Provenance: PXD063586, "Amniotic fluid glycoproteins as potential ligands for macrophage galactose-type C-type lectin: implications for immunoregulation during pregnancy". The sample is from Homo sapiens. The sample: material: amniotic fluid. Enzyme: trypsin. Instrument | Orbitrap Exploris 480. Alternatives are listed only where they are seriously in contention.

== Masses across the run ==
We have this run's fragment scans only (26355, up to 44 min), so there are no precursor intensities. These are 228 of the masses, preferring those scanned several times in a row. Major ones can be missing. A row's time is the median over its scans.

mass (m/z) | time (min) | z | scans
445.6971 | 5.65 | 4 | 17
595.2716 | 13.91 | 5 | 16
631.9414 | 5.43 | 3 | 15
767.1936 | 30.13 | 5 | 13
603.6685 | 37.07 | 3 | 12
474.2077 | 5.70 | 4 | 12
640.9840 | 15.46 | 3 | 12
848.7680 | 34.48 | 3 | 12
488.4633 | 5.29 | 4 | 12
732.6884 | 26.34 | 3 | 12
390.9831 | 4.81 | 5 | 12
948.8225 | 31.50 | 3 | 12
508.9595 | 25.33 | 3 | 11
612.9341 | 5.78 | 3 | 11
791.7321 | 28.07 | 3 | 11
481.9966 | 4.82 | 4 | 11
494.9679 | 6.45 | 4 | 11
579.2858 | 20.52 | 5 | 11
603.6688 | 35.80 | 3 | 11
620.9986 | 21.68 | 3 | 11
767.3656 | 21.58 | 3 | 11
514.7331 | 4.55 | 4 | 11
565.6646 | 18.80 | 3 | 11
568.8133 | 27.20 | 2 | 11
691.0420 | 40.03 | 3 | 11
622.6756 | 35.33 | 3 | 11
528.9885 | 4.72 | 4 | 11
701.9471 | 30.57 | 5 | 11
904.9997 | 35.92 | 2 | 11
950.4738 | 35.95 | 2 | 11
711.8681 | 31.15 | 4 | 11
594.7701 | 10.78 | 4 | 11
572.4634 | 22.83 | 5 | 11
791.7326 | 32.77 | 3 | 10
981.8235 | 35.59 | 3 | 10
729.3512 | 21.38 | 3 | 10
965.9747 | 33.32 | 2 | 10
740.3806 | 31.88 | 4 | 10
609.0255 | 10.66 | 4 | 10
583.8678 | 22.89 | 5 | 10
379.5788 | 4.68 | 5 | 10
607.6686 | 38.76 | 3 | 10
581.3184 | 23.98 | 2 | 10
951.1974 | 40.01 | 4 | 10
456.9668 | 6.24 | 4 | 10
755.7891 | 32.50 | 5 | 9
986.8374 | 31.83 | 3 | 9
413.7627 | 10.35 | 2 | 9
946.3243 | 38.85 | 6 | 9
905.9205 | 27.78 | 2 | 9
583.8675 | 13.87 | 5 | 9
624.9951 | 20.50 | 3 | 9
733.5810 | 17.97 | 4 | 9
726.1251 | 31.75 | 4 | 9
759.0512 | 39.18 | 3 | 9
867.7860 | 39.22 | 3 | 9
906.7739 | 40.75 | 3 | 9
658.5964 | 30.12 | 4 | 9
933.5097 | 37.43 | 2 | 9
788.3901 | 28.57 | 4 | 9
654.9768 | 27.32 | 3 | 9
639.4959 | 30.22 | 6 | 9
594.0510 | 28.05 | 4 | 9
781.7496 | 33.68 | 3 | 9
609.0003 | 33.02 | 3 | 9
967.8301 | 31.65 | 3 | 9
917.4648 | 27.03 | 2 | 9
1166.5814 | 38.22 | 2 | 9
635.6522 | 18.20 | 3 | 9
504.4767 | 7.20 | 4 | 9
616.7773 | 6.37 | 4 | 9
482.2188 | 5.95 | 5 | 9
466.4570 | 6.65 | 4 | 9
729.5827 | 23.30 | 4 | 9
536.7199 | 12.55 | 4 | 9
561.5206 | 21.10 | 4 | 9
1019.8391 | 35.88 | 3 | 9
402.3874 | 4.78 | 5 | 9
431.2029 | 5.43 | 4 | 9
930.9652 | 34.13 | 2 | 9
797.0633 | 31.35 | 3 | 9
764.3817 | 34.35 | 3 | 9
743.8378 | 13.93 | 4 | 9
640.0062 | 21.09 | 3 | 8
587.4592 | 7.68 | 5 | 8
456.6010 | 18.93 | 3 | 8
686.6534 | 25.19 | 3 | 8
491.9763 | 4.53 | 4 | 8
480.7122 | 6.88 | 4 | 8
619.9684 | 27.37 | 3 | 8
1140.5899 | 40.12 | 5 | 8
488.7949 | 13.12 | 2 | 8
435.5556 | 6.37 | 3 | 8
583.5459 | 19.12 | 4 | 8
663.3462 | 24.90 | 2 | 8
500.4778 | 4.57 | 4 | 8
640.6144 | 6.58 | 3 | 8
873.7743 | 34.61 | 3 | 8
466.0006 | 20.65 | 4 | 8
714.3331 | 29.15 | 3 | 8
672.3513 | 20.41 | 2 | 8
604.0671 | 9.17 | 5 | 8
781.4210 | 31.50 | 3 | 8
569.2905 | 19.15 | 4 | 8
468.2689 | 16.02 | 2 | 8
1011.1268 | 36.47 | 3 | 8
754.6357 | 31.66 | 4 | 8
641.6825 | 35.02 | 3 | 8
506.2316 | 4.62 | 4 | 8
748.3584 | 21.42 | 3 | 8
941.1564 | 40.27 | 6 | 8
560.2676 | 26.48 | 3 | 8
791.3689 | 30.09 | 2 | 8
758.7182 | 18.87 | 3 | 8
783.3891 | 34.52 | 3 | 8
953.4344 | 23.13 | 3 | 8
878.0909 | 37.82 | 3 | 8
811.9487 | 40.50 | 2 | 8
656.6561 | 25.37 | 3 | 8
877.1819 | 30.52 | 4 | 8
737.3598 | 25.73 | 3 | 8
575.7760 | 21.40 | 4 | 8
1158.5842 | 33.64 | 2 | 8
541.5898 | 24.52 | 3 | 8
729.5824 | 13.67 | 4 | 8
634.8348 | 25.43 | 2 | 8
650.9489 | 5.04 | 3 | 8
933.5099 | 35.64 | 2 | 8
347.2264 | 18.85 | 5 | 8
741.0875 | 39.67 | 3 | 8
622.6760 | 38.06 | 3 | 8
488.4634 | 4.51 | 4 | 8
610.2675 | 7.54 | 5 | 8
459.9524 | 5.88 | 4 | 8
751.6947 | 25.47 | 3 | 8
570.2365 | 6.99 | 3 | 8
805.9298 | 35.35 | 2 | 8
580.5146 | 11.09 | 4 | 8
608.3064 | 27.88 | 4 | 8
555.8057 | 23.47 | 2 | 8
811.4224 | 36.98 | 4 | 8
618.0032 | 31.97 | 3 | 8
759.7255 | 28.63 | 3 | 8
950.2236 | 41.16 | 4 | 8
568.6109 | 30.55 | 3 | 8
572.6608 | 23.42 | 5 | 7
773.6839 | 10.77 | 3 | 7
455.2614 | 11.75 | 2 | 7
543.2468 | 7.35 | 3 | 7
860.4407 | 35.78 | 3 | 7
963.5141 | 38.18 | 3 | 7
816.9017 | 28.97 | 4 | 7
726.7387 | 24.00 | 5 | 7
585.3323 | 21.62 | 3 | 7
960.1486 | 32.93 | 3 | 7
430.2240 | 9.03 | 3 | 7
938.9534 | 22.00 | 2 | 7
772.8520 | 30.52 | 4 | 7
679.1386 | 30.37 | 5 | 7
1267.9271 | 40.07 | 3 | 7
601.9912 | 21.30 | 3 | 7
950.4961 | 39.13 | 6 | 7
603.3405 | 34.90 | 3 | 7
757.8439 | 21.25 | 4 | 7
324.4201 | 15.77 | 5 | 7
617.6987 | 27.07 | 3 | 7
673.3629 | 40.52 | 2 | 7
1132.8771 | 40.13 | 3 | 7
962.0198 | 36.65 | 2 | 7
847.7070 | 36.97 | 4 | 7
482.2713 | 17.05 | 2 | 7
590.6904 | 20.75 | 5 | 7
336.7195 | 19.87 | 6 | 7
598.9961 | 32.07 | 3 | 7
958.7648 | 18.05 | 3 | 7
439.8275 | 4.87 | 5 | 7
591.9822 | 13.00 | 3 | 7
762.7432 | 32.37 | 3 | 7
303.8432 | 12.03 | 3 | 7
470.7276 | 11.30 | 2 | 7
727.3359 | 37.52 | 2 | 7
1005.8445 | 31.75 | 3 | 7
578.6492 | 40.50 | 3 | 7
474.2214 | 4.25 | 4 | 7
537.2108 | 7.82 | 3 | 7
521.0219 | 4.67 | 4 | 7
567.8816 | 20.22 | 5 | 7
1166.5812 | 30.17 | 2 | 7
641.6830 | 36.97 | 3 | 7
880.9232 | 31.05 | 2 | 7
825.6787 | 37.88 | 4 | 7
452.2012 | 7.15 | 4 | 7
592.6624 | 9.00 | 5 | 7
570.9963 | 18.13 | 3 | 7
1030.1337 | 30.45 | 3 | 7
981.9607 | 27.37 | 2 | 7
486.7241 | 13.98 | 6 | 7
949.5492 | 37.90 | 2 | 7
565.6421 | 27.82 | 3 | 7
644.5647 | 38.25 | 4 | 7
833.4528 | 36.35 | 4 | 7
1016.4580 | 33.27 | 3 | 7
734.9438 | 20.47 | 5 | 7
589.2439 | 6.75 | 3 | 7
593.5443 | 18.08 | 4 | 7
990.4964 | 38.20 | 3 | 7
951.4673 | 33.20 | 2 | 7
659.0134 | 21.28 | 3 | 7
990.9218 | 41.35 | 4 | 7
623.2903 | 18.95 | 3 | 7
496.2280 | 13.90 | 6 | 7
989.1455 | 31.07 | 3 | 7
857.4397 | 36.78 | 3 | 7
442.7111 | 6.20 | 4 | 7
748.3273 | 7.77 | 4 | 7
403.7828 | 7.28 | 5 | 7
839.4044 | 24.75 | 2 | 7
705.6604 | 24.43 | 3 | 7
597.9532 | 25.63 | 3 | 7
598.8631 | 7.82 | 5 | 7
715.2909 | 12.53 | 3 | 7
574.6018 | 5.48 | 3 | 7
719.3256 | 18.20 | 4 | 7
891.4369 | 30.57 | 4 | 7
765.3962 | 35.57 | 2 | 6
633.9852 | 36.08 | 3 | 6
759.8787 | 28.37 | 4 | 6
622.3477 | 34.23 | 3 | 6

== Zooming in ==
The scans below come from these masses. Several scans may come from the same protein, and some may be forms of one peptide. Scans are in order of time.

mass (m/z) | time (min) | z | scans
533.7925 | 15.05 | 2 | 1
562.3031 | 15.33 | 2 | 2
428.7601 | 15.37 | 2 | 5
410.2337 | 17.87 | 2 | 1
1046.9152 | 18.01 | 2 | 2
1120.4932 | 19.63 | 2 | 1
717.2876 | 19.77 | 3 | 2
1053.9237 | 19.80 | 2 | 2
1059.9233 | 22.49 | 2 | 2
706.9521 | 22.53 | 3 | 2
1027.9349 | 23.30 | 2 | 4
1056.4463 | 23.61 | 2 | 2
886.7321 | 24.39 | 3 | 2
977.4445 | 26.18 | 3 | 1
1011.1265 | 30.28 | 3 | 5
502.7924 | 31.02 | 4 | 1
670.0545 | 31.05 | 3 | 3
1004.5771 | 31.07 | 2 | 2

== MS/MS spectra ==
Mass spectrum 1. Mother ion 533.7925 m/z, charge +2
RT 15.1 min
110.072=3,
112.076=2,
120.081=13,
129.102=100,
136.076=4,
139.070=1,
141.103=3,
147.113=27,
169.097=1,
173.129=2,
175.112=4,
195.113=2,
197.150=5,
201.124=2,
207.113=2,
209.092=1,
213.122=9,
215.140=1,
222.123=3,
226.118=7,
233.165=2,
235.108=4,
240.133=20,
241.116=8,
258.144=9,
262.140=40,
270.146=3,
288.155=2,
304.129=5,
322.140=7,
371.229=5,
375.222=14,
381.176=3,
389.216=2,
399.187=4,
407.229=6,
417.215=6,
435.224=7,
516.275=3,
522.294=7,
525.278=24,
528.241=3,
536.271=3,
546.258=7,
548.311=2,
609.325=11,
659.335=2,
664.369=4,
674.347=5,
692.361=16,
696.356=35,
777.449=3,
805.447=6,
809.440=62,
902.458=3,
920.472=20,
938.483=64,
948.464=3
Assigned peaks: 147.113 is y1 +K; 262.140 is y2 +D; 375.222 is y3 +I; 522.294 is y4 +F; 609.325 is y5 +S; 696.356 is y6 +S; 809.440 is y7 +L; 938.483 is y8 +E; 258.144 is b2 +KE; 371.229 is b3 +L; 692.361 is b6 +SSF; 805.447 is b7 +I; 920.472 is b8 +D; 129.102 is y1-H2O; 240.133 is b2-H2O; 241.116 is b2-NH3; 674.347 is b6-H2O; 902.458 is b8-H2O; 664.369 is a6; 777.449 is a7; 525.278 is precursor-NH3++; 173.129 is int. LS-CO; 201.124 is int. LS; 207.113 is int. SF-CO; 235.108 is int. SF; 270.146 is int. LSS-H2O; 288.155 is int. LSS; 304.129 is int. SSF-H2O; 322.140 is int. SSF; 435.224 is int. LSSF; 120.081 is imm F
Possible peptides: {"KELSSFIDK": "near certain"}
Protein: Vitamin D-binding protein (GC, P02774)

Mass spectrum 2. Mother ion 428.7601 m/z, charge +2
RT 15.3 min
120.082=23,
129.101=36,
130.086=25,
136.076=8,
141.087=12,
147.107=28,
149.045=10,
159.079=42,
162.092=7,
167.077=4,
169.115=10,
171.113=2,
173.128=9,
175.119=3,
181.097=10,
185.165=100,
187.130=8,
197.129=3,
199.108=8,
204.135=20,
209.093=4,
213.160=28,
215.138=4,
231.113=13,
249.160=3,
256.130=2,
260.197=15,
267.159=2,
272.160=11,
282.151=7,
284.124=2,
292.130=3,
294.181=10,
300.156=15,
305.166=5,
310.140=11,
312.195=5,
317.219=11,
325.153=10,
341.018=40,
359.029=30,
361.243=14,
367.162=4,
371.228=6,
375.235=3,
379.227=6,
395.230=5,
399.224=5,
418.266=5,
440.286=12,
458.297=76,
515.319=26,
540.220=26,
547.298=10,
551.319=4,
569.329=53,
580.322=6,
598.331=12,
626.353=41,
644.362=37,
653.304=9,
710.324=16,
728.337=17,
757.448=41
Assigned peaks: 260.197 is y2 +LK; 361.243 is y3 +T; 458.297 is y4 +P; 644.362 is y5 +E[Carbamidomethyl]; 757.448 is y6 +L; 379.227 is y6++; 213.160 is b2 +VL; 399.224 is b3 +E[Carbamidomethyl]; 129.101 is y1-H2O; 130.086 is y1-NH3; 440.286 is y4-H2O; 626.353 is y5-H2O; 185.165 is a2; 371.228 is a3; 294.181 is int. PTL-H2O; 312.195 is int. PTL
Possible peptides: {"VLE[Carbamidomethyl]PTLK": "likely"}
Protein: Vitamin D-binding protein (GC, P02774), if the peptide is right

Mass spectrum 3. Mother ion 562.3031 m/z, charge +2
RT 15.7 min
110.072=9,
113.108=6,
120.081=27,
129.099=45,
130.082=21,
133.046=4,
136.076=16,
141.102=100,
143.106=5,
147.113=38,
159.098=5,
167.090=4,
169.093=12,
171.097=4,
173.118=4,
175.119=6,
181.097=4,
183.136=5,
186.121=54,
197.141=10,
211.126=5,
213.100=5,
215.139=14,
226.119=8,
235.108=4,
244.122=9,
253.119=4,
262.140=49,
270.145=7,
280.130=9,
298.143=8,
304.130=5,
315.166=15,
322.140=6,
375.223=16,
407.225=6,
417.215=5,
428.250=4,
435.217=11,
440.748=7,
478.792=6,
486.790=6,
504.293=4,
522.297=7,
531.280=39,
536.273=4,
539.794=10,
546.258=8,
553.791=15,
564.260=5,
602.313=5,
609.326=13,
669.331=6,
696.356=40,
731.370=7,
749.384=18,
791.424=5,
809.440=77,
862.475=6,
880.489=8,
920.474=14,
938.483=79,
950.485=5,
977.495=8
Compared with scan 1, this peptide measures about 57.02 Da heavier. Recurring here: that scan's y1, y2, y3, y4, y5, y6, y7 and y8. Moved by the same mass: scan 1's b2 to 315.166, b3 to 428.250, b6 to 749.384, b7 to 862.475, b8 to 977.495.
Assigned peaks: 147.113 is y1 +K; 262.140 is y2 +D; 375.223 is y3 +I; 522.297 is y4 +F; 609.326 is y5 +S; 696.356 is y6 +S; 809.440 is y7 +L; 938.483 is y8 +E; 315.166 is b2 +K[Carbamidomethyl]E; 428.250 is b3 +L; 602.313 is b5 +SS; 749.384 is b6 +F; 862.475 is b7 +I; 977.495 is b8 +D; 791.424 is y7-H2O; 920.474 is y8-H2O; 298.143 is b2-NH3; 731.370 is b6-H2O; 553.791 is precursor-NH3++; 235.108 is int. SF; 304.130 is int. SSF-H2O; 322.140 is int. SSF; 120.081 is imm F
Possible peptides: {"K[Carbamidomethyl]ELSSFIDK": "toss-up", "[Carbamidomethyl]-KELSSFIDK": "long shot"}
Protein: Vitamin D-binding protein (GC, P02774)

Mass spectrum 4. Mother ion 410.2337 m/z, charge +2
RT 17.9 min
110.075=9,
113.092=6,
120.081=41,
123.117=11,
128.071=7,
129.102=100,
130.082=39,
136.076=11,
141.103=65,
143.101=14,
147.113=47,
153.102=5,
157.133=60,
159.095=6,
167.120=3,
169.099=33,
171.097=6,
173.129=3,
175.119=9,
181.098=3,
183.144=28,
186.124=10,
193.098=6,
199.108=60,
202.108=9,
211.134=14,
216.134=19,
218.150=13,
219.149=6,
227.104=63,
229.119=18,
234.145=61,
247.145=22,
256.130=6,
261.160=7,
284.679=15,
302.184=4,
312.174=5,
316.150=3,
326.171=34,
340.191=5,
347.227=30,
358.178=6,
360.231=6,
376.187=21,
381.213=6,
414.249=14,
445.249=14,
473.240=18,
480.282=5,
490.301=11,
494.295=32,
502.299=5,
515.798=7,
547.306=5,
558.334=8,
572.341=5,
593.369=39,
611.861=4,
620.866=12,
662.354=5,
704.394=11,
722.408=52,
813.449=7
Assigned peaks: 147.113 is y1 +K; 234.145 is y2 +S; 347.227 is y3 +L; 494.295 is y4 +F; 593.369 is y5 +V; 722.408 is y6 +E; 227.104 is b2 +PE; 326.171 is b3 +V; 473.240 is b4 +F; 129.102 is y1-H2O; 216.134 is y2-H2O; 704.394 is y6-H2O; 199.108 is a2; 445.249 is a4; 219.149 is int. VF-CO; 229.119 is int. EV; 247.145 is int. VF; 261.160 is int. FL; 358.178 is int. EVF-H2O; 360.231 is int. VFL; 376.187 is int. EVF; 120.081 is imm F
Possible peptides: {"PEVFLSK": "near certain"}
Protein: Vitamin D-binding protein (GC, P02774)

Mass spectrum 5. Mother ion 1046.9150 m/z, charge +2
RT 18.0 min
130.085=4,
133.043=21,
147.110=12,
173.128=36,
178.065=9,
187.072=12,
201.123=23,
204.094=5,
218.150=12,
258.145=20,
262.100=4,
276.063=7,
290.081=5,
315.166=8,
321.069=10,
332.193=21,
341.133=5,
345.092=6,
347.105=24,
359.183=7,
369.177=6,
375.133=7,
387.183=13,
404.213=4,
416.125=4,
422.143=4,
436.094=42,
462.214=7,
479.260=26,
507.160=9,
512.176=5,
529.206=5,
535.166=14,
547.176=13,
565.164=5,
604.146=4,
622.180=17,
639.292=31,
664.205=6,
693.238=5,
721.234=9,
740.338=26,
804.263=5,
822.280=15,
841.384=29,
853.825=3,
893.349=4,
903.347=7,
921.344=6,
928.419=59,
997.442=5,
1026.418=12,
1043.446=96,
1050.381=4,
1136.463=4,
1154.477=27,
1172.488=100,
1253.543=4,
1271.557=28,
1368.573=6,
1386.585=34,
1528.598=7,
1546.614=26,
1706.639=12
Assigned peaks: 147.110 is y1 +K; 218.150 is y2 +A; 332.193 is y3 +N; 479.260 is y4 +F; 639.292 is y5 +C[Carbamidomethyl]; 740.338 is y6 +T; 841.384 is y7 +T; 928.419 is y8 +S; 1043.446 is y9 +D; 1172.488 is y10 +E; 1271.557 is y11 +V; 1386.585 is y12 +D; 1546.614 is y13 +C[Carbamidomethyl]; 1706.639 is y14 +C[Carbamidomethyl]; 853.825 is y14++; 201.123 is b2 +SL; 258.145 is b3 +G; 387.183 is b4 +E; 822.280 is b7 +C[Carbamidomethyl]C[Carbamidomethyl]D; 921.344 is b8 +V; 1050.381 is b9 +E; 130.085 is y1-NH3; 315.166 is y3-NH3; 1026.418 is y9-NH3; 1154.477 is y10-H2O; 1253.543 is y11-H2O; 1368.573 is y12-H2O; 1528.598 is y13-H2O; 369.177 is b4-H2O; 529.206 is b5-H2O; 804.263 is b7-H2O; 173.128 is a2; 893.349 is a8; 187.072 is int. GE; 276.063 is int. C[Carbamidomethyl]D; 290.081 is int. EC[Carbamidomethyl]; 321.069 is int. C[Carbamidomethyl]C[Carbamidomethyl]; 347.105 is int. GEC[Carbamidomethyl]; 375.133 is int. C[Carbamidomethyl]DV; 436.094 is int. C[Carbamidomethyl]C[Carbamidomethyl]D; 535.166 is int. C[Carbamidomethyl]C[Carbamidomethyl]DV; 133.043 is imm C(cam)
Possible peptides: {"SLGEC[Carbamidomethyl]C[Carbamidomethyl]DVEDSTTC[Carbamidomethyl]FNAK": "near certain"}
Protein: Vitamin D-binding protein (GC, P02774)

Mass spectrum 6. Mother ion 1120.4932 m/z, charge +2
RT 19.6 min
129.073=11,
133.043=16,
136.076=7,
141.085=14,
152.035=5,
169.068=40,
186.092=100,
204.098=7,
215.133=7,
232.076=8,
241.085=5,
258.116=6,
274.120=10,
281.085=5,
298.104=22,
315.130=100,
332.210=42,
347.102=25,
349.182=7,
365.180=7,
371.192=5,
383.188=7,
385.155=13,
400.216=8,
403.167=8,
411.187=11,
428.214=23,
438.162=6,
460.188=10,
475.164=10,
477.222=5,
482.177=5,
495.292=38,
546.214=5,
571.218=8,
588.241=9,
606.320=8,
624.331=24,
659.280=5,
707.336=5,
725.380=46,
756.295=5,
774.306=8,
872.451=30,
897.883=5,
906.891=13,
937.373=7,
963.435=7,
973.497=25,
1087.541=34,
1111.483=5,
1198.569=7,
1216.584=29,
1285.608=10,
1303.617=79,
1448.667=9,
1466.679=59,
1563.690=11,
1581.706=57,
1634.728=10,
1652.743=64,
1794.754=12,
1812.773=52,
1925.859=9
Assigned peaks: 495.292 is y3 +YK[Carbamidomethyl]K; 624.331 is y4 +E; 725.380 is y5 +T; 872.451 is y6 +F; 973.497 is y7 +T; 1087.541 is y8 +N; 1216.584 is y9 +E; 1303.617 is y10 +S; 1466.679 is y11 +Y; 1581.706 is y12 +D; 1652.743 is y13 +A; 1812.773 is y14 +C[Carbamidomethyl]; 906.891 is y14++; 1925.859 is y15 +L; 963.435 is y15++; 315.130 is b3 +GQE; 428.214 is b4 +L; 588.241 is b5 +C[Carbamidomethyl]; 659.280 is b6 +A; 774.306 is b7 +D; 937.373 is b8 +Y; 606.320 is y4-H2O; 1198.569 is y9-H2O; 1285.608 is y10-H2O; 1448.667 is y11-H2O; 1563.690 is y12-H2O; 1634.728 is y13-H2O; 1794.754 is y14-H2O; 897.883 is y14-H2O++; 298.104 is b3-NH3; 411.187 is b4-NH3; 571.218 is b5-NH3; 756.295 is b7-H2O; 400.216 is a4; 1111.483 is precursor-H2O++; 232.076 is int. C[Carbamidomethyl]A; 274.120 is int. LC[Carbamidomethyl]; 347.102 is int. C[Carbamidomethyl]AD; 371.192 is int. QEL; 385.155 is int. ELC[Carbamidomethyl]-H2O; 403.167 is int. ELC[Carbamidomethyl]; 460.188 is int. LC[Carbamidomethyl]AD; 133.043 is imm C(cam); 136.076 is imm Y
Possible peptides: {"GQELC[Carbamidomethyl]ADYSENTFTEYK[Carbamidomethyl]K": "likely"}
Protein: Vitamin D-binding protein (GC, P02774), if the peptide is right

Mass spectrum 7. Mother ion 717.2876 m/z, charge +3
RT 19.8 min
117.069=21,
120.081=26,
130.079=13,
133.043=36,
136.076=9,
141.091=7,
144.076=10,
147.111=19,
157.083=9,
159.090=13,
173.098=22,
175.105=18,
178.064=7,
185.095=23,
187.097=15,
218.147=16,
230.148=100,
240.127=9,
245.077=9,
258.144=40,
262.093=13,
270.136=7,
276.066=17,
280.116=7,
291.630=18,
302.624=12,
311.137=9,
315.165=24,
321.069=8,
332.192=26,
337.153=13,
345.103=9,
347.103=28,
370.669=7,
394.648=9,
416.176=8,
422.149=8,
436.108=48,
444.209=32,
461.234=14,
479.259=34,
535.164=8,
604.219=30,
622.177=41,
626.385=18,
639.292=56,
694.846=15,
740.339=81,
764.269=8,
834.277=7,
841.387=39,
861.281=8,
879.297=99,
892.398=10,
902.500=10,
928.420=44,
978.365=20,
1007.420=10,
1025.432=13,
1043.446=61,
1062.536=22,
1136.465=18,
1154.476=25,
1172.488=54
Against scan 5, this peptide measures about 57.03 Da heavier. Recurring here: scan 5's y3, y4, y5, y6, y7, y8, y9 and y10. Moved by the same mass: that scan's b2 to 258.144, b3 to 315.165, b4 to 444.209, b7 to 879.297, b8 to 978.365.
Assigned peaks: 147.111 is y1 +K; 218.147 is y2 +A; 332.192 is y3 +N; 479.259 is y4 +F; 639.292 is y5 +C[Carbamidomethyl]; 740.339 is y6 +T; 370.669 is y6++; 841.387 is y7 +T; 928.420 is y8 +S; 1043.446 is y9 +D; 1172.488 is y10 +E; 258.144 is b2 +[Carbamidomethyl]-SL; 315.165 is b3 +G; 444.209 is b4 +E; 764.269 is b6 +C[Carbamidomethyl]C[Carbamidomethyl]; 879.297 is b7 +D; 978.365 is b8 +V; 1025.432 is y9-H2O; 1154.476 is y10-H2O; 861.281 is b7-H2O; 230.148 is a2; 245.077 is int. ED; 276.066 is int. C[Carbamidomethyl]D; 321.069 is int. C[Carbamidomethyl]C[Carbamidomethyl]; 347.103 is int. GEC[Carbamidomethyl]; 422.149 is int. C[Carbamidomethyl]FN; 535.164 is int. C[Carbamidomethyl]C[Carbamidomethyl]DV; 120.081 is imm F; 133.043 is imm C(cam)
Possible peptides: {"[Carbamidomethyl]-SLGEC[Carbamidomethyl]C[Carbamidomethyl]DVEDSTTC[Carbamidomethyl]FNAK": "toss-up", "SLGE[Carbamidomethyl]C[Carbamidomethyl]C[Carbamidomethyl]DVEDSTTC[Carbamidomethyl]FNAK": "long shot"}
Protein: Vitamin D-binding protein (GC, P02774), if the peptide is right

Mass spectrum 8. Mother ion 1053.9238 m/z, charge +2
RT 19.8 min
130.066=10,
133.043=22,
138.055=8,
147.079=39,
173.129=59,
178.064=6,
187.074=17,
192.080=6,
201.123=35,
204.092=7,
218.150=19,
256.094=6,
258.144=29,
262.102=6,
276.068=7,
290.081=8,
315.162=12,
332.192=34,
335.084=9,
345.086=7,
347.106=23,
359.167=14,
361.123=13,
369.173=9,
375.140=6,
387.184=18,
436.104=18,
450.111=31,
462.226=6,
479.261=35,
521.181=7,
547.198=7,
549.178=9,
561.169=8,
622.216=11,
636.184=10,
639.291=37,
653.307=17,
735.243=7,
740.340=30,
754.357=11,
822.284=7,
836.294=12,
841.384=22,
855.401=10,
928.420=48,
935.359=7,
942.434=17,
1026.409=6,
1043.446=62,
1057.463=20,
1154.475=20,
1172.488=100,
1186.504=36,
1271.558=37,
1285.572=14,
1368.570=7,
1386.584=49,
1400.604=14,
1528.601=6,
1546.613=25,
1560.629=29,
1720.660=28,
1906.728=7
Relative to scan 5, the neutral mass is about 14.02 Da heavier. Recurring here: scan 5's y5, y6, y7, y8, y9, y10, y11 and y12. Shifted by that mass: scan 5's b7 to 836.294, b8 to 935.359, y13 to 1560.629, y14 to 1720.660.
Assigned peaks: 218.150 is y2 +AK; 332.192 is y3 +N; 479.261 is y4 +F; 639.291 is y5 +C[Carbamidomethyl]; 740.340 is y6 +T; 841.384 is y7 +T; 928.420 is y8 +S; 1043.446 is y9 +D; 1172.488 is y10 +E; 1271.558 is y11 +V; 1386.584 is y12 +D; 1560.629 is y13 +C[Propionamide]; 1720.660 is y14 +C[Carbamidomethyl]; 1906.728 is y16 +GE; 201.123 is b2 +SL; 258.144 is b3 +G; 387.184 is b4 +E; 836.294 is b7 +C[Carbamidomethyl]C[Propionamide]D; 935.359 is b8 +V; 1154.475 is y10-H2O; 1368.570 is y12-H2O; 369.173 is b4-H2O; 173.129 is a2; 290.081 is int. EC[Carbamidomethyl]; 335.084 is int. C[Carbamidomethyl]C[Propionamide]; 450.111 is int. C[Carbamidomethyl]C[Propionamide]D; 549.178 is int. C[Carbamidomethyl]C[Propionamide]DV; 133.043 is imm C(cam)
Possible peptides: {"SLGEC[Carbamidomethyl]C[Propionamide]DVEDSTTC[Carbamidomethyl]FNAK": "very likely"}
Protein: Vitamin D-binding protein (GC, P02774)

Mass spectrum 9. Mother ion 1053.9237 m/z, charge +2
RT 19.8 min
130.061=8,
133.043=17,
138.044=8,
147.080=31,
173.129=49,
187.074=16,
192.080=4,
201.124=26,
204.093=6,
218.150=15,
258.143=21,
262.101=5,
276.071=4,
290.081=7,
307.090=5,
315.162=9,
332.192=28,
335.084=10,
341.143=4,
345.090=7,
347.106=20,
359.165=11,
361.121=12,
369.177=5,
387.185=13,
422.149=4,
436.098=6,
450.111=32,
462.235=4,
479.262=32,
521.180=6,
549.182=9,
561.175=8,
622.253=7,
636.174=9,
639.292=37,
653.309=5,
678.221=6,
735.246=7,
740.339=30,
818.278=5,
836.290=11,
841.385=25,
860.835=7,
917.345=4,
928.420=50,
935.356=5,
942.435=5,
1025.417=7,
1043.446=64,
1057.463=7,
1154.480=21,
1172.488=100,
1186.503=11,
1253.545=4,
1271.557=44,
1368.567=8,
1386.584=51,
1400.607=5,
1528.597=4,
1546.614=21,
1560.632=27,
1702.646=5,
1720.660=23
Assigned peaks: nothing assigned
Possible peptides: none found

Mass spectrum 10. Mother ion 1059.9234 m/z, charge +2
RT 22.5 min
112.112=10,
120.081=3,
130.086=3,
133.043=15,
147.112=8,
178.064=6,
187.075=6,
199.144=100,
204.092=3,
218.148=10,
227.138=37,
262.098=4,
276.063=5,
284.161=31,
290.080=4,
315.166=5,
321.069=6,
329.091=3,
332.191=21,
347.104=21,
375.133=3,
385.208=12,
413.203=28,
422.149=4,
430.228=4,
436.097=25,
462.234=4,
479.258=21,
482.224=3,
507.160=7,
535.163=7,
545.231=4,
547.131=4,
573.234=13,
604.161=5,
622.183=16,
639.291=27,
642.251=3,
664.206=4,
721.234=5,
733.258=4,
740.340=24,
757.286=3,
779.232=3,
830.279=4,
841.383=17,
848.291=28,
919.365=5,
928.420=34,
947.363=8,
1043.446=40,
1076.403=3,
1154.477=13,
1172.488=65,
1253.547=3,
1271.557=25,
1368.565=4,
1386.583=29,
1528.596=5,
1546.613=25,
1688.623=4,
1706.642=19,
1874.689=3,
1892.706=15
Relative to scan 5, the neutral mass is about 26.02 Da heavier. The peaks in common include that scan's y7, y8, y9, y10, y11, y12, y13 and y14. Shifted by that mass: scan 5's b2 to 227.138, b3 to 284.161, b4 to 413.203, b7 to 848.291, b8 to 947.363.
Assigned peaks: 147.112 is y1 +K; 218.148 is y2 +A; 332.191 is y3 +N; 479.258 is y4 +F; 639.291 is y5 +C[Carbamidomethyl]; 740.340 is y6 +T; 841.383 is y7 +T; 928.420 is y8 +S; 1043.446 is y9 +D; 1172.488 is y10 +E; 1271.557 is y11 +V; 1386.583 is y12 +D; 1546.613 is y13 +C[Carbamidomethyl]; 1706.642 is y14 +C[Carbamidomethyl]; 1892.706 is y16 +GE; 227.138 is b2 +[Delta:H(2)C(2)]-SL; 284.161 is b3 +G; 413.203 is b4 +E; 573.234 is b5 +C[Carbamidomethyl]; 733.258 is b6 +C[Carbamidomethyl]; 848.291 is b7 +D; 947.363 is b8 +V; 1076.403 is b9 +E; 130.086 is y1-NH3; 315.166 is y3-NH3; 462.234 is y4-NH3; 1154.477 is y10-H2O; 1253.547 is y11-H2O; 1368.565 is y12-H2O; 1528.596 is y13-H2O; 1688.623 is y14-H2O; 1874.689 is y16-H2O; 830.279 is b7-H2O; 199.144 is a2; 385.208 is a4; 919.365 is a8; 276.063 is int. C[Carbamidomethyl]D; 290.080 is int. EC[Carbamidomethyl]; 321.069 is int. C[Carbamidomethyl]C[Carbamidomethyl]; 329.091 is int. GEC[Carbamidomethyl]-H2O; 347.104 is int. GEC[Carbamidomethyl]; 375.133 is int. C[Carbamidomethyl]DV; 422.149 is int. C[Carbamidomethyl]FN; 436.097 is int. C[Carbamidomethyl]C[Carbamidomethyl]D; 535.163 is int. C[Carbamidomethyl]C[Carbamidomethyl]DV; 120.081 is imm F; 133.043 is imm C(cam)
Possible peptides: {"[Delta:H(2)C(2)]-SLGEC[Carbamidomethyl]C[Carbamidomethyl]DVEDSTTC[Carbamidomethyl]FNAK": "likely"}
Protein: Vitamin D-binding protein (GC, P02774), if the peptide is right

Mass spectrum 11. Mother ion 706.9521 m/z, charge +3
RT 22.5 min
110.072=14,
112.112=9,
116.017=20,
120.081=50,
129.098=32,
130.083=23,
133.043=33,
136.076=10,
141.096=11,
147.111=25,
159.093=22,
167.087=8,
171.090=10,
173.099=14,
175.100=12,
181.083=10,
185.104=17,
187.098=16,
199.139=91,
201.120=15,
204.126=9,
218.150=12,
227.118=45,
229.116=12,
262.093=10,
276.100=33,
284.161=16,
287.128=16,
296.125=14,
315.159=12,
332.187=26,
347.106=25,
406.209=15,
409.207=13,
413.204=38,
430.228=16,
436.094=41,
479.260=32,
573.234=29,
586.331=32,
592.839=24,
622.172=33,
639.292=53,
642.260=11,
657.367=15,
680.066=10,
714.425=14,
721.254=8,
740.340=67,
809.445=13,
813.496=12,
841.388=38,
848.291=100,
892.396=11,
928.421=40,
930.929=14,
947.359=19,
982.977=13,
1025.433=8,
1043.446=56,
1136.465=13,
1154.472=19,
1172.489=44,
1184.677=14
Compared with scan 5, the neutral mass is about 26.02 Da heavier. Recurring here: that scan's y2, y4, y5, y6, y7, y8, y9 and y10. Shifted by that mass: that scan's b3 to 284.161, b4 to 413.204, b7 to 848.291, b8 to 947.359.
Assigned peaks: 147.111 is y1 +K; 218.150 is y2 +A; 479.260 is y4 +FN; 639.292 is y5 +C[Carbamidomethyl]; 740.340 is y6 +T; 841.388 is y7 +T; 928.421 is y8 +S; 1043.446 is y9 +D; 1172.489 is y10 +E; 284.161 is b3 +[Delta:H(2)C(2)]-SLG; 413.204 is b4 +E; 573.234 is b5 +C[Carbamidomethyl]; 848.291 is b7 +C[Carbamidomethyl]D; 947.359 is b8 +V; 1025.433 is y9-H2O; 1154.472 is y10-H2O; 229.116 is int. VE; 436.094 is int. C[Carbamidomethyl]C[Carbamidomethyl]D; 120.081 is imm F; 133.043 is imm C(cam)
Possible peptides: {"[Delta:H(2)C(2)]-SLGEC[Carbamidomethyl]C[Carbamidomethyl]DVEDSTTC[Carbamidomethyl]FNAK": "very likely"}
Protein: Vitamin D-binding protein (GC, P02774)

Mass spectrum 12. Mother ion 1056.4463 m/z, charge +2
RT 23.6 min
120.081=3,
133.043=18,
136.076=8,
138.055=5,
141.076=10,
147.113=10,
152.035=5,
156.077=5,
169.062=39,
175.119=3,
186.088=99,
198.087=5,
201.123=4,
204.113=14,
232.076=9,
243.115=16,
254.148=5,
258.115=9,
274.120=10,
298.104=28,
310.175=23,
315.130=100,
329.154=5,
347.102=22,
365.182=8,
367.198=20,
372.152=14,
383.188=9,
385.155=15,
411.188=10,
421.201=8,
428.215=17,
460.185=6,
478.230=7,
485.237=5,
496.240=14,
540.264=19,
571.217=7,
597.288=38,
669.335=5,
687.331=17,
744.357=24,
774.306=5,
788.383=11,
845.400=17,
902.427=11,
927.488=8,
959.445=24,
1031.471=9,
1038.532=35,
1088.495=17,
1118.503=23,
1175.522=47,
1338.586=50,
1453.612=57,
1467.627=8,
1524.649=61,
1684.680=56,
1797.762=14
Assigned peaks: 147.113 is y1 +K; 310.175 is y2 +Y; 496.240 is y3 +E[Carbamidomethyl]; 597.288 is y4 +T; 744.357 is y5 +F; 845.400 is y6 +T; 959.445 is y7 +N; 1088.495 is y8 +E; 1175.522 is y9 +S; 1338.586 is y10 +Y; 1453.612 is y11 +D; 1524.649 is y12 +A; 1684.680 is y13 +C[Carbamidomethyl]; 1797.762 is y14 +L; 186.088 is b2 +GQ; 315.130 is b3 +E; 428.215 is b4 +L; 774.306 is b7 +C[Carbamidomethyl]AD; 478.230 is y3-H2O; 169.062 is b2-NH3; 298.104 is b3-NH3; 411.188 is b4-NH3; 571.217 is b5-NH3; 232.076 is int. C[Carbamidomethyl]A; 274.120 is int. LC[Carbamidomethyl]; 347.102 is int. C[Carbamidomethyl]AD; 460.185 is int. LC[Carbamidomethyl]AD; 120.081 is imm F; 133.043 is imm C(cam); 136.076 is imm Y
Possible peptides: {"GQELC[Carbamidomethyl]ADYSENTFTE[Carbamidomethyl]YK": "likely"}
Protein: Vitamin D-binding protein (GC, P02774), if the peptide is right

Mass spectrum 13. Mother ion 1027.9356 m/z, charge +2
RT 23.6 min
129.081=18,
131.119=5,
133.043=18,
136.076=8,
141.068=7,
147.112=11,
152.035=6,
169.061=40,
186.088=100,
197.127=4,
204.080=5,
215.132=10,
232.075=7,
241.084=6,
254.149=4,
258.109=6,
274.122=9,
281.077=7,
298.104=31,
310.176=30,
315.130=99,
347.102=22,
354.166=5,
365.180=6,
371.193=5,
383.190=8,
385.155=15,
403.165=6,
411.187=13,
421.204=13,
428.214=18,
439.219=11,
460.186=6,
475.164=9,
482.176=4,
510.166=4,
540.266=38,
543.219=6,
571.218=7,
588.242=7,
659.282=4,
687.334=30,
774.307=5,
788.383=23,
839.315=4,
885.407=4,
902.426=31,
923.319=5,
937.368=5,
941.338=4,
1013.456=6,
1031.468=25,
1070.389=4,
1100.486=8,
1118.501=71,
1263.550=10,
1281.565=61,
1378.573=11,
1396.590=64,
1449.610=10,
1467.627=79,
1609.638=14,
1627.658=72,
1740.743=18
Assigned peaks: 147.112 is y1 +K; 310.176 is y2 +Y; 439.219 is y3 +E; 540.266 is y4 +T; 687.334 is y5 +F; 788.383 is y6 +T; 902.426 is y7 +N; 1031.468 is y8 +E; 1118.501 is y9 +S; 1281.565 is y10 +Y; 1396.590 is y11 +D; 1467.627 is y12 +A; 1627.658 is y13 +C[Carbamidomethyl]; 1740.743 is y14 +L; 186.088 is b2 +GQ; 315.130 is b3 +E; 428.214 is b4 +L; 588.242 is b5 +C[Carbamidomethyl]; 659.282 is b6 +A; 774.307 is b7 +D; 937.368 is b8 +Y; 421.204 is y3-H2O; 885.407 is y7-NH3; 1013.456 is y8-H2O; 1100.486 is y9-H2O; 1263.550 is y10-H2O; 1378.573 is y11-H2O; 1449.610 is y12-H2O; 1609.638 is y13-H2O; 169.061 is b2-NH3; 298.104 is b3-NH3; 411.187 is b4-NH3; 571.218 is b5-NH3; 204.080 is int. C[Carbamidomethyl]A-CO; 232.075 is int. C[Carbamidomethyl]A; 258.109 is int. QE; 274.122 is int. LC[Carbamidomethyl]; 347.102 is int. C[Carbamidomethyl]AD; 371.193 is int. QEL; 385.155 is int. ELC[Carbamidomethyl]-H2O; 403.165 is int. ELC[Carbamidomethyl]; 460.186 is int. LC[Carbamidomethyl]AD; 510.166 is int. C[Carbamidomethyl]ADY; 133.043 is imm C(cam); 136.076 is imm Y
Possible peptides: {"GQELC[Carbamidomethyl]ADYSENTFTEYK": "near certain"}
Protein: Vitamin D-binding protein (GC, P02774)

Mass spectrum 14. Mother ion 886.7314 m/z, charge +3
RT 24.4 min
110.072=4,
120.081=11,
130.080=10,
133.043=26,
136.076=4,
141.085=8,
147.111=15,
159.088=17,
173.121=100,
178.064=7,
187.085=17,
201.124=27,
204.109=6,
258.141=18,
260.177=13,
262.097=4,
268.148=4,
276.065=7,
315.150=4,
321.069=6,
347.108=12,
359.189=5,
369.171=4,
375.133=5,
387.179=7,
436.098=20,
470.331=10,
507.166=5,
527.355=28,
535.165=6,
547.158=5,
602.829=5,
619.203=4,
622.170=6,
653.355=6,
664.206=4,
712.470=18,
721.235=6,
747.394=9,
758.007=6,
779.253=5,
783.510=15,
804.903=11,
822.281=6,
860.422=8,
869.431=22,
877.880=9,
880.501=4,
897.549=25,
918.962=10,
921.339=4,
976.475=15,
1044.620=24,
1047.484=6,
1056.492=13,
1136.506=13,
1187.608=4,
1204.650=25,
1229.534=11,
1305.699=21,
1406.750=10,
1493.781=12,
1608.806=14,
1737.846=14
Against scan 5, the neutral mass is about 565.36 Da heavier. Recurring here: scan 5's b2, b3, b7, b8 and y1. Moved by the same mass: scan 5's y2 to 783.510 (y7 here), y3 to 897.549 (y8 here), y4 to 1044.620 (y9 here), y5 to 1204.650 (y10 here), y6 to 1305.699 (y11 here).
Assigned peaks: 147.111 is y1 +K; 470.331 is y4 +PLL; 527.355 is y5 +G; 712.470 is y6 +K[Carbamidomethyl]; 783.510 is y7 +A; 897.549 is y8 +N; 1044.620 is y9 +F; 1204.650 is y10 +C[Carbamidomethyl]; 602.829 is y10++; 1305.699 is y11 +T; 653.355 is y11++; 1406.750 is y12 +T; 1493.781 is y13 +S; 747.394 is y13++; 1608.806 is y14 +D; 804.903 is y14++; 1737.846 is y15 +E; 869.431 is y15++; 918.962 is y16++ +V; 976.475 is y17++ +D; 1056.492 is y18++ +C[Carbamidomethyl]; 1136.506 is y19++ +C[Carbamidomethyl]; 1229.534 is y21++ +GE; 201.124 is b2 +SL; 258.141 is b3 +G; 822.281 is b7; 921.339 is b8 +V; 860.422 is y15-H2O++; 1047.484 is y18-H2O++; 276.065 is int. C[Carbamidomethyl]D; 321.069 is int. C[Carbamidomethyl]C[Carbamidomethyl]; 375.133 is int. C[Carbamidomethyl]DV; 436.098 is int. C[Carbamidomethyl]C[Carbamidomethyl]D; 535.165 is int. C[Carbamidomethyl]C[Carbamidomethyl]DV; 120.081 is imm F; 133.043 is imm C(cam)
Possible peptides: {"SLGEC[Carbamidomethyl]C[Carbamidomethyl]DVEDSTTC[Carbamidomethyl]FNAK[Carbamidomethyl]GPLLK": "very likely"}
Protein: Vitamin D-binding protein (GC, P02774)

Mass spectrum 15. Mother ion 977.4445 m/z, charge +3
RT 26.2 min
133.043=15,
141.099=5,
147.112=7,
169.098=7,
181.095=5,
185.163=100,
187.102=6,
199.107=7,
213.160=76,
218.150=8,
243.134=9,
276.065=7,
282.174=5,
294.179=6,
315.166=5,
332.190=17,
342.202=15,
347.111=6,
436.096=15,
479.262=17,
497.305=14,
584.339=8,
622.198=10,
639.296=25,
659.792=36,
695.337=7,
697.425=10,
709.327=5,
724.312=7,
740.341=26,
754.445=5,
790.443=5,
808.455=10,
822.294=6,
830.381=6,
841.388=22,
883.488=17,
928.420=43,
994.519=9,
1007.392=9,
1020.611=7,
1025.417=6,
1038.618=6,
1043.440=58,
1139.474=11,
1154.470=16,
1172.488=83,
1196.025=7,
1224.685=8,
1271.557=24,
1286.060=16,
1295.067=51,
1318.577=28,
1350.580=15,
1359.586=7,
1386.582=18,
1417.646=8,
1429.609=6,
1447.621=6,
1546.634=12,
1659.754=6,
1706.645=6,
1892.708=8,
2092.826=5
Relative to scan 5, this peptide measures about 837.50 Da heavier. Recurring here: scan 5's y6, y7, y8, y9, y10, y11, y12 and y14. Shifted by that mass: scan 5's b2 to 1038.618 (b9 here), b4 to 1224.685 (b11 here).
Assigned peaks: 147.112 is y1 +K; 218.150 is y2 +A; 332.190 is y3 +N; 479.262 is y4 +F; 639.296 is y5 +C[Carbamidomethyl]; 740.341 is y6 +T; 841.388 is y7 +T; 928.420 is y8 +S; 1043.440 is y9 +D; 1172.488 is y10 +E; 1271.557 is y11 +V; 1386.582 is y12 +D; 1706.645 is y14 +C[Carbamidomethyl]C[Carbamidomethyl]; 1892.708 is y16 +GE; 2092.826 is y18 +SL; 1139.474 is y19++ +K[Carbamidomethyl]; 1196.025 is y20++ +L; 1295.067 is y22++ +PT; 1359.586 is y23++ +E; 213.160 is b2 +VL; 342.202 is b3 +E; 1038.618 is b9; 1224.685 is b11 +GE; 315.166 is y3-NH3; 1154.470 is y10-H2O; 1286.060 is y22-H2O++; 1350.580 is y23-H2O++; 1020.611 is b9-H2O; 185.163 is a2; 181.095 is int. PT-H2O; 199.107 is int. PT; 243.134 is int. LE; 276.065 is int. C[Carbamidomethyl]D; 436.096 is int. C[Carbamidomethyl]C[Carbamidomethyl]D; 497.305 is int. PTLK[Carbamidomethyl]; 584.339 is int. PTLK[Carbamidomethyl]S; 697.425 is int. PTLK[Carbamidomethyl]SL; 133.043 is imm C(cam)
Possible peptides: {"VLEPTLK[Carbamidomethyl]SLGEC[Carbamidomethyl]C[Carbamidomethyl]DVEDSTTC[Carbamidomethyl]FNAK": "very likely"}
Protein: Vitamin D-binding protein (GC, P02774)

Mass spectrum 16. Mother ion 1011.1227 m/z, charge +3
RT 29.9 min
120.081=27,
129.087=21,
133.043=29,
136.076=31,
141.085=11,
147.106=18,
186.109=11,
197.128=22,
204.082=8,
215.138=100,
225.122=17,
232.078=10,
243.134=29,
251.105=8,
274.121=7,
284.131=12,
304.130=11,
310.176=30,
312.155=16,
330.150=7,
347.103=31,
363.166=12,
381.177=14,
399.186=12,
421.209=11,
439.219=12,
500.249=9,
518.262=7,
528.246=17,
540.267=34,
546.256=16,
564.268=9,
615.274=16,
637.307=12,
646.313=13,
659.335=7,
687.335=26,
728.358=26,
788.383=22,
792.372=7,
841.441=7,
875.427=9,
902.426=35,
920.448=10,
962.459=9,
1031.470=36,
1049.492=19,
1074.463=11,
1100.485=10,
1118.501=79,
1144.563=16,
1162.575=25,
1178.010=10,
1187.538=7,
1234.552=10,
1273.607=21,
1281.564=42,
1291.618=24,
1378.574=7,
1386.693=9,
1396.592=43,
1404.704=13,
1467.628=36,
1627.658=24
Relative to scan 13, this peptide measures about 976.49 Da heavier. Shared peaks include scan 13's y6, y7, y8, y9, y10, y11, y12 and y13. Moved by the same mass: that scan's b2 to 1162.575 (b10 here), b3 to 1291.618 (b11 here), b4 to 1404.704 (b12 here).
Assigned peaks: 310.176 is y2 +YK; 439.219 is y3 +E; 540.267 is y4 +T; 687.335 is y5 +F; 788.383 is y6 +T; 902.426 is y7 +N; 1031.470 is y8 +E; 1118.501 is y9 +S; 1281.564 is y10 +Y; 1396.592 is y11 +D; 1467.628 is y12 +A; 1627.658 is y13 +C[Carbamidomethyl]; 1178.010 is y19++; 1234.552 is y20++ +I; 243.134 is b2 +EL; 564.268 is b5 +SSF; 792.372 is b7 +ID; 1162.575 is b10 +K[Carbamidomethyl]GQ; 1291.618 is b11 +E; 646.313 is b11++; 1404.704 is b12 +L; 421.209 is y3-H2O; 1100.485 is y9-H2O; 1378.574 is y11-H2O; 225.122 is b2-H2O; 312.155 is b3-H2O; 399.186 is b4-H2O; 546.256 is b5-H2O; 659.335 is b6-H2O; 1144.563 is b10-H2O; 1273.607 is b11-H2O; 637.307 is b11-H2O++; 1386.693 is b12-H2O; 215.138 is a2; 251.105 is int. YS; 274.121 is int. LC[Carbamidomethyl]; 347.103 is int. C[Carbamidomethyl]AD; 363.166 is int. NTF; 500.249 is int. K[Carbamidomethyl]GQE; 120.081 is imm F; 133.043 is imm C(cam); 136.076 is imm Y
Possible peptides: {"ELSSFIDK[Carbamidomethyl]GQELC[Carbamidomethyl]ADYSENTFTEYK": "likely"}
Protein: Vitamin D-binding protein (GC, P02774), if the peptide is right

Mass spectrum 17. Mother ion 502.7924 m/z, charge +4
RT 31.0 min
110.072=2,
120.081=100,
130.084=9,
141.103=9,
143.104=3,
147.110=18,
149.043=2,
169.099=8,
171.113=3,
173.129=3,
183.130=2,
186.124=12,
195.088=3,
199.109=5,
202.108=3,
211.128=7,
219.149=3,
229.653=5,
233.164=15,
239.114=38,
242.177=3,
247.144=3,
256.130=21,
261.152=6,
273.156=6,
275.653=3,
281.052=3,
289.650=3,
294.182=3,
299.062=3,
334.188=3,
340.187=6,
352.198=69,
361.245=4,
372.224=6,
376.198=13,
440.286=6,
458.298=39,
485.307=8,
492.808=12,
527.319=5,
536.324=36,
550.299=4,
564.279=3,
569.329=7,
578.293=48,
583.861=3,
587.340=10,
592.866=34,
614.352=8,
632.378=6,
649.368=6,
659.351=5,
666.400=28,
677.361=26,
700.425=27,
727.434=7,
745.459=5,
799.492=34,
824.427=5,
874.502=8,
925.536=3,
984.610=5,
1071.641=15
Assigned peaks: 147.110 is y1 +K; 361.245 is y3 +TL; 458.298 is y4 +P; 229.653 is y4++; 587.340 is y5 +E; 700.425 is y6 +L; 799.492 is y7 +V; 984.610 is y8 +K[Carbamidomethyl]; 492.808 is y8++; 1071.641 is y9 +S; 536.324 is y9++; 592.866 is y10++ +L; 666.400 is y11++ +F; 239.114 is b2 +TH; 352.198 is b3 +L; 578.293 is b5 +PE; 289.650 is b5++; 677.361 is b6 +V; 824.427 is b7 +F; 130.084 is y1-NH3; 440.286 is y4-H2O; 569.329 is y5-H2O; 527.319 is y9-H2O++; 583.861 is y10-H2O++; 334.188 is b3-H2O; 659.351 is b6-H2O; 550.299 is a5; 649.368 is a6; 171.113 is int. PT-CO; 199.109 is int. PT; 219.149 is int. VF-CO; 247.144 is int. VF; 273.156 is int. SK[Carbamidomethyl]; 340.187 is int. LPE; 372.224 is int. SK[Carbamidomethyl]V; 485.307 is int. LSK[Carbamidomethyl]V; 110.072 is imm H; 120.081 is imm F
Possible peptides: {"THLPEVFLSK[Carbamidomethyl]VLEPTLK": "very likely"}
Protein: Vitamin D-binding protein (GC, P02774)

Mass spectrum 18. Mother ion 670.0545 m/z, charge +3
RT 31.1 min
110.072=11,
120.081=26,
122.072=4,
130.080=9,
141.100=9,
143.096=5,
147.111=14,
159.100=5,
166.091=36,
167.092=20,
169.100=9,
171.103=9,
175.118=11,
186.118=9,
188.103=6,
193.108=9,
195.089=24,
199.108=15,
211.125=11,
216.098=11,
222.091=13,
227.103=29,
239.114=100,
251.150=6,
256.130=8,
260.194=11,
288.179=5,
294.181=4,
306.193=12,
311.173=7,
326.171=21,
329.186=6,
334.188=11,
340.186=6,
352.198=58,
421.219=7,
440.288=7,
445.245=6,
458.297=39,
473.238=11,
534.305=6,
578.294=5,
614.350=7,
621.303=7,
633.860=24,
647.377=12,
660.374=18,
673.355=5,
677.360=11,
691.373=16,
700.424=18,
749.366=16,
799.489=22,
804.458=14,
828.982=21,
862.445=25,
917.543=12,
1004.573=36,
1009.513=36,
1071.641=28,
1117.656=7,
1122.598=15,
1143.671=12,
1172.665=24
The same neutral mass as scan 17, at another charge and at about the same time. Recurring here: that scan's b3, b5, b6, y1, y4, y6, y7 and y9.
Assigned peaks: 147.111 is y1 +K; 260.194 is y2 +L; 458.297 is y4 +PT; 700.424 is y6 +LE; 799.489 is y7 +V; 1071.641 is y9 +SK[Carbamidomethyl]; 828.982 is y14++; 239.114 is b2 +TH; 352.198 is b3 +L; 578.294 is b5 +PE; 677.360 is b6 +V; 440.288 is y4-H2O; 334.188 is b3-H2O; 1004.573 is precursor++; 326.171 is int. PEV; 340.186 is int. LPE; 473.238 is int. PEVF; 673.355 is int. PEVFLS; 110.072 is imm H; 120.081 is imm F
Possible peptides: {"THLPEVFLSK[Carbamidomethyl]VLEPTLK": "likely"}
Protein: Vitamin D-binding protein (GC, P02774), if the peptide is right

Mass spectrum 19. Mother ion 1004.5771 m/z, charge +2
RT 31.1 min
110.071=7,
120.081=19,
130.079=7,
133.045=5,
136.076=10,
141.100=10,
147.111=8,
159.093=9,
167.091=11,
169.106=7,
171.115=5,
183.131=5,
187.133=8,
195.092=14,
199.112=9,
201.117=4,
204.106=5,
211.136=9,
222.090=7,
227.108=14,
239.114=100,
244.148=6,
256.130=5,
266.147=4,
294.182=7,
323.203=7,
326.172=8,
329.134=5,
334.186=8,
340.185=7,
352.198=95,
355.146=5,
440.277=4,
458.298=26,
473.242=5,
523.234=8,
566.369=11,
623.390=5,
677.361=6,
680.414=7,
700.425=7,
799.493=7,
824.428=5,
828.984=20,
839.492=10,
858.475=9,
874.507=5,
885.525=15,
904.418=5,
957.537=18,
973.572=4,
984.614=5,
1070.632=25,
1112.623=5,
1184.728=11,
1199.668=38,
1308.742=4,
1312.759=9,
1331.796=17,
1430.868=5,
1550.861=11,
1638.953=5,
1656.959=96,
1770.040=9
The same neutral mass as scan 17, in a different charge state and at about the same time. Recurring here: that scan's b3, b6, b7, y1, y4, y6, y7 and y8.
Assigned peaks: 147.111 is y1 +K; 458.298 is y4 +PTL; 700.425 is y6 +LE; 799.493 is y7 +V; 984.614 is y8 +K[Carbamidomethyl]; 1184.728 is y10 +LS; 1331.796 is y11 +F; 1430.868 is y12 +V; 1656.959 is y14 +PE; 828.984 is y14++; 1770.040 is y15 +L; 885.525 is y15++; 239.114 is b2 +TH; 352.198 is b3 +L; 677.361 is b6 +PEV; 824.428 is b7 +F; 1308.742 is b11; 1550.861 is b13 +LE; 1638.953 is y14-H2O; 334.186 is b3-H2O; 326.172 is int. PEV; 340.185 is int. LPE; 473.242 is int. PEVF; 110.071 is imm H; 120.081 is imm F
Possible peptides: {"THLPEVFLSK[Carbamidomethyl]VLEPTLK": "very likely"}
Protein: Vitamin D-binding protein (GC, P02774)

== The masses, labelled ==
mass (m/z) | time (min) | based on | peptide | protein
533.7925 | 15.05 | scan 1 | KELSSFIDK | GC
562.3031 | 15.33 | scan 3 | K[Carbamidomethyl]ELSSFIDK (site uncertain) | GC
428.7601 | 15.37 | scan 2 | VLE[Carbamidomethyl]PTLK (uncertain) | GC, if the peptide is right
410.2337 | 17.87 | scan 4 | PEVFLSK | GC
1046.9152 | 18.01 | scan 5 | SLGEC[Carbamidomethyl]C[Carbamidomethyl]DVEDSTTC[Carbamidomethyl]FNAK | GC
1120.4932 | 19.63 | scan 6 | GQELC[Carbamidomethyl]ADYSENTFTEYK[Carbamidomethyl]K (uncertain) | GC, if the peptide is right
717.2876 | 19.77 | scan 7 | [Carbamidomethyl]-SLGEC[Carbamidomethyl]C[Carbamidomethyl]DVEDSTTC[Carbamidomethyl]FNAK (uncertain) | GC, if the peptide is right
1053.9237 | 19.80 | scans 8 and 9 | SLGEC[Carbamidomethyl]C[Propionamide]DVEDSTTC[Carbamidomethyl]FNAK | GC
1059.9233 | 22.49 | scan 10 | [Delta:H(2)C(2)]-SLGEC[Carbamidomethyl]C[Carbamidomethyl]DVEDSTTC[Carbamidomethyl]FNAK (uncertain) | GC, if the peptide is right
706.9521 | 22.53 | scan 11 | [Delta:H(2)C(2)]-SLGEC[Carbamidomethyl]C[Carbamidomethyl]DVEDSTTC[Carbamidomethyl]FNAK | GC
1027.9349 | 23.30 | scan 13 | GQELC[Carbamidomethyl]ADYSENTFTEYK | GC
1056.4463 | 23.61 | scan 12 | GQELC[Carbamidomethyl]ADYSENTFTE[Carbamidomethyl]YK (uncertain) | GC, if the peptide is right
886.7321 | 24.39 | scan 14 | SLGEC[Carbamidomethyl]C[Carbamidomethyl]DVEDSTTC[Carbamidomethyl]FNAK[Carbamidomethyl]GPLLK | GC
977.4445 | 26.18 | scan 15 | VLEPTLK[Carbamidomethyl]SLGEC[Carbamidomethyl]C[Carbamidomethyl]DVEDSTTC[Carbamidomethyl]FNAK | GC
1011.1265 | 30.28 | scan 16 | ELSSFIDK[Carbamidomethyl]GQELC[Carbamidomethyl]ADYSENTFTEYK (uncertain) | GC, if the peptide is right
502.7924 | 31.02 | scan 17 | THLPEVFLSK[Carbamidomethyl]VLEPTLK | GC
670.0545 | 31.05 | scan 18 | THLPEVFLSK[Carbamidomethyl]VLEPTLK (uncertain) | GC, if the peptide is right
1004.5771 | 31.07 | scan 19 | THLPEVFLSK[Carbamidomethyl]VLEPTLK | GC

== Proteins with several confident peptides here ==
- Scans 1, 3, 4, 5, 8, 11, 13, 14, 15, 17 and 19: 7 peptides of Vitamin D-binding protein (GC, P02774). These scans cover residues 354-419 of its 474 residues. Scans 2, 6, 7, 10, 12, 16 and 18 may belong here too.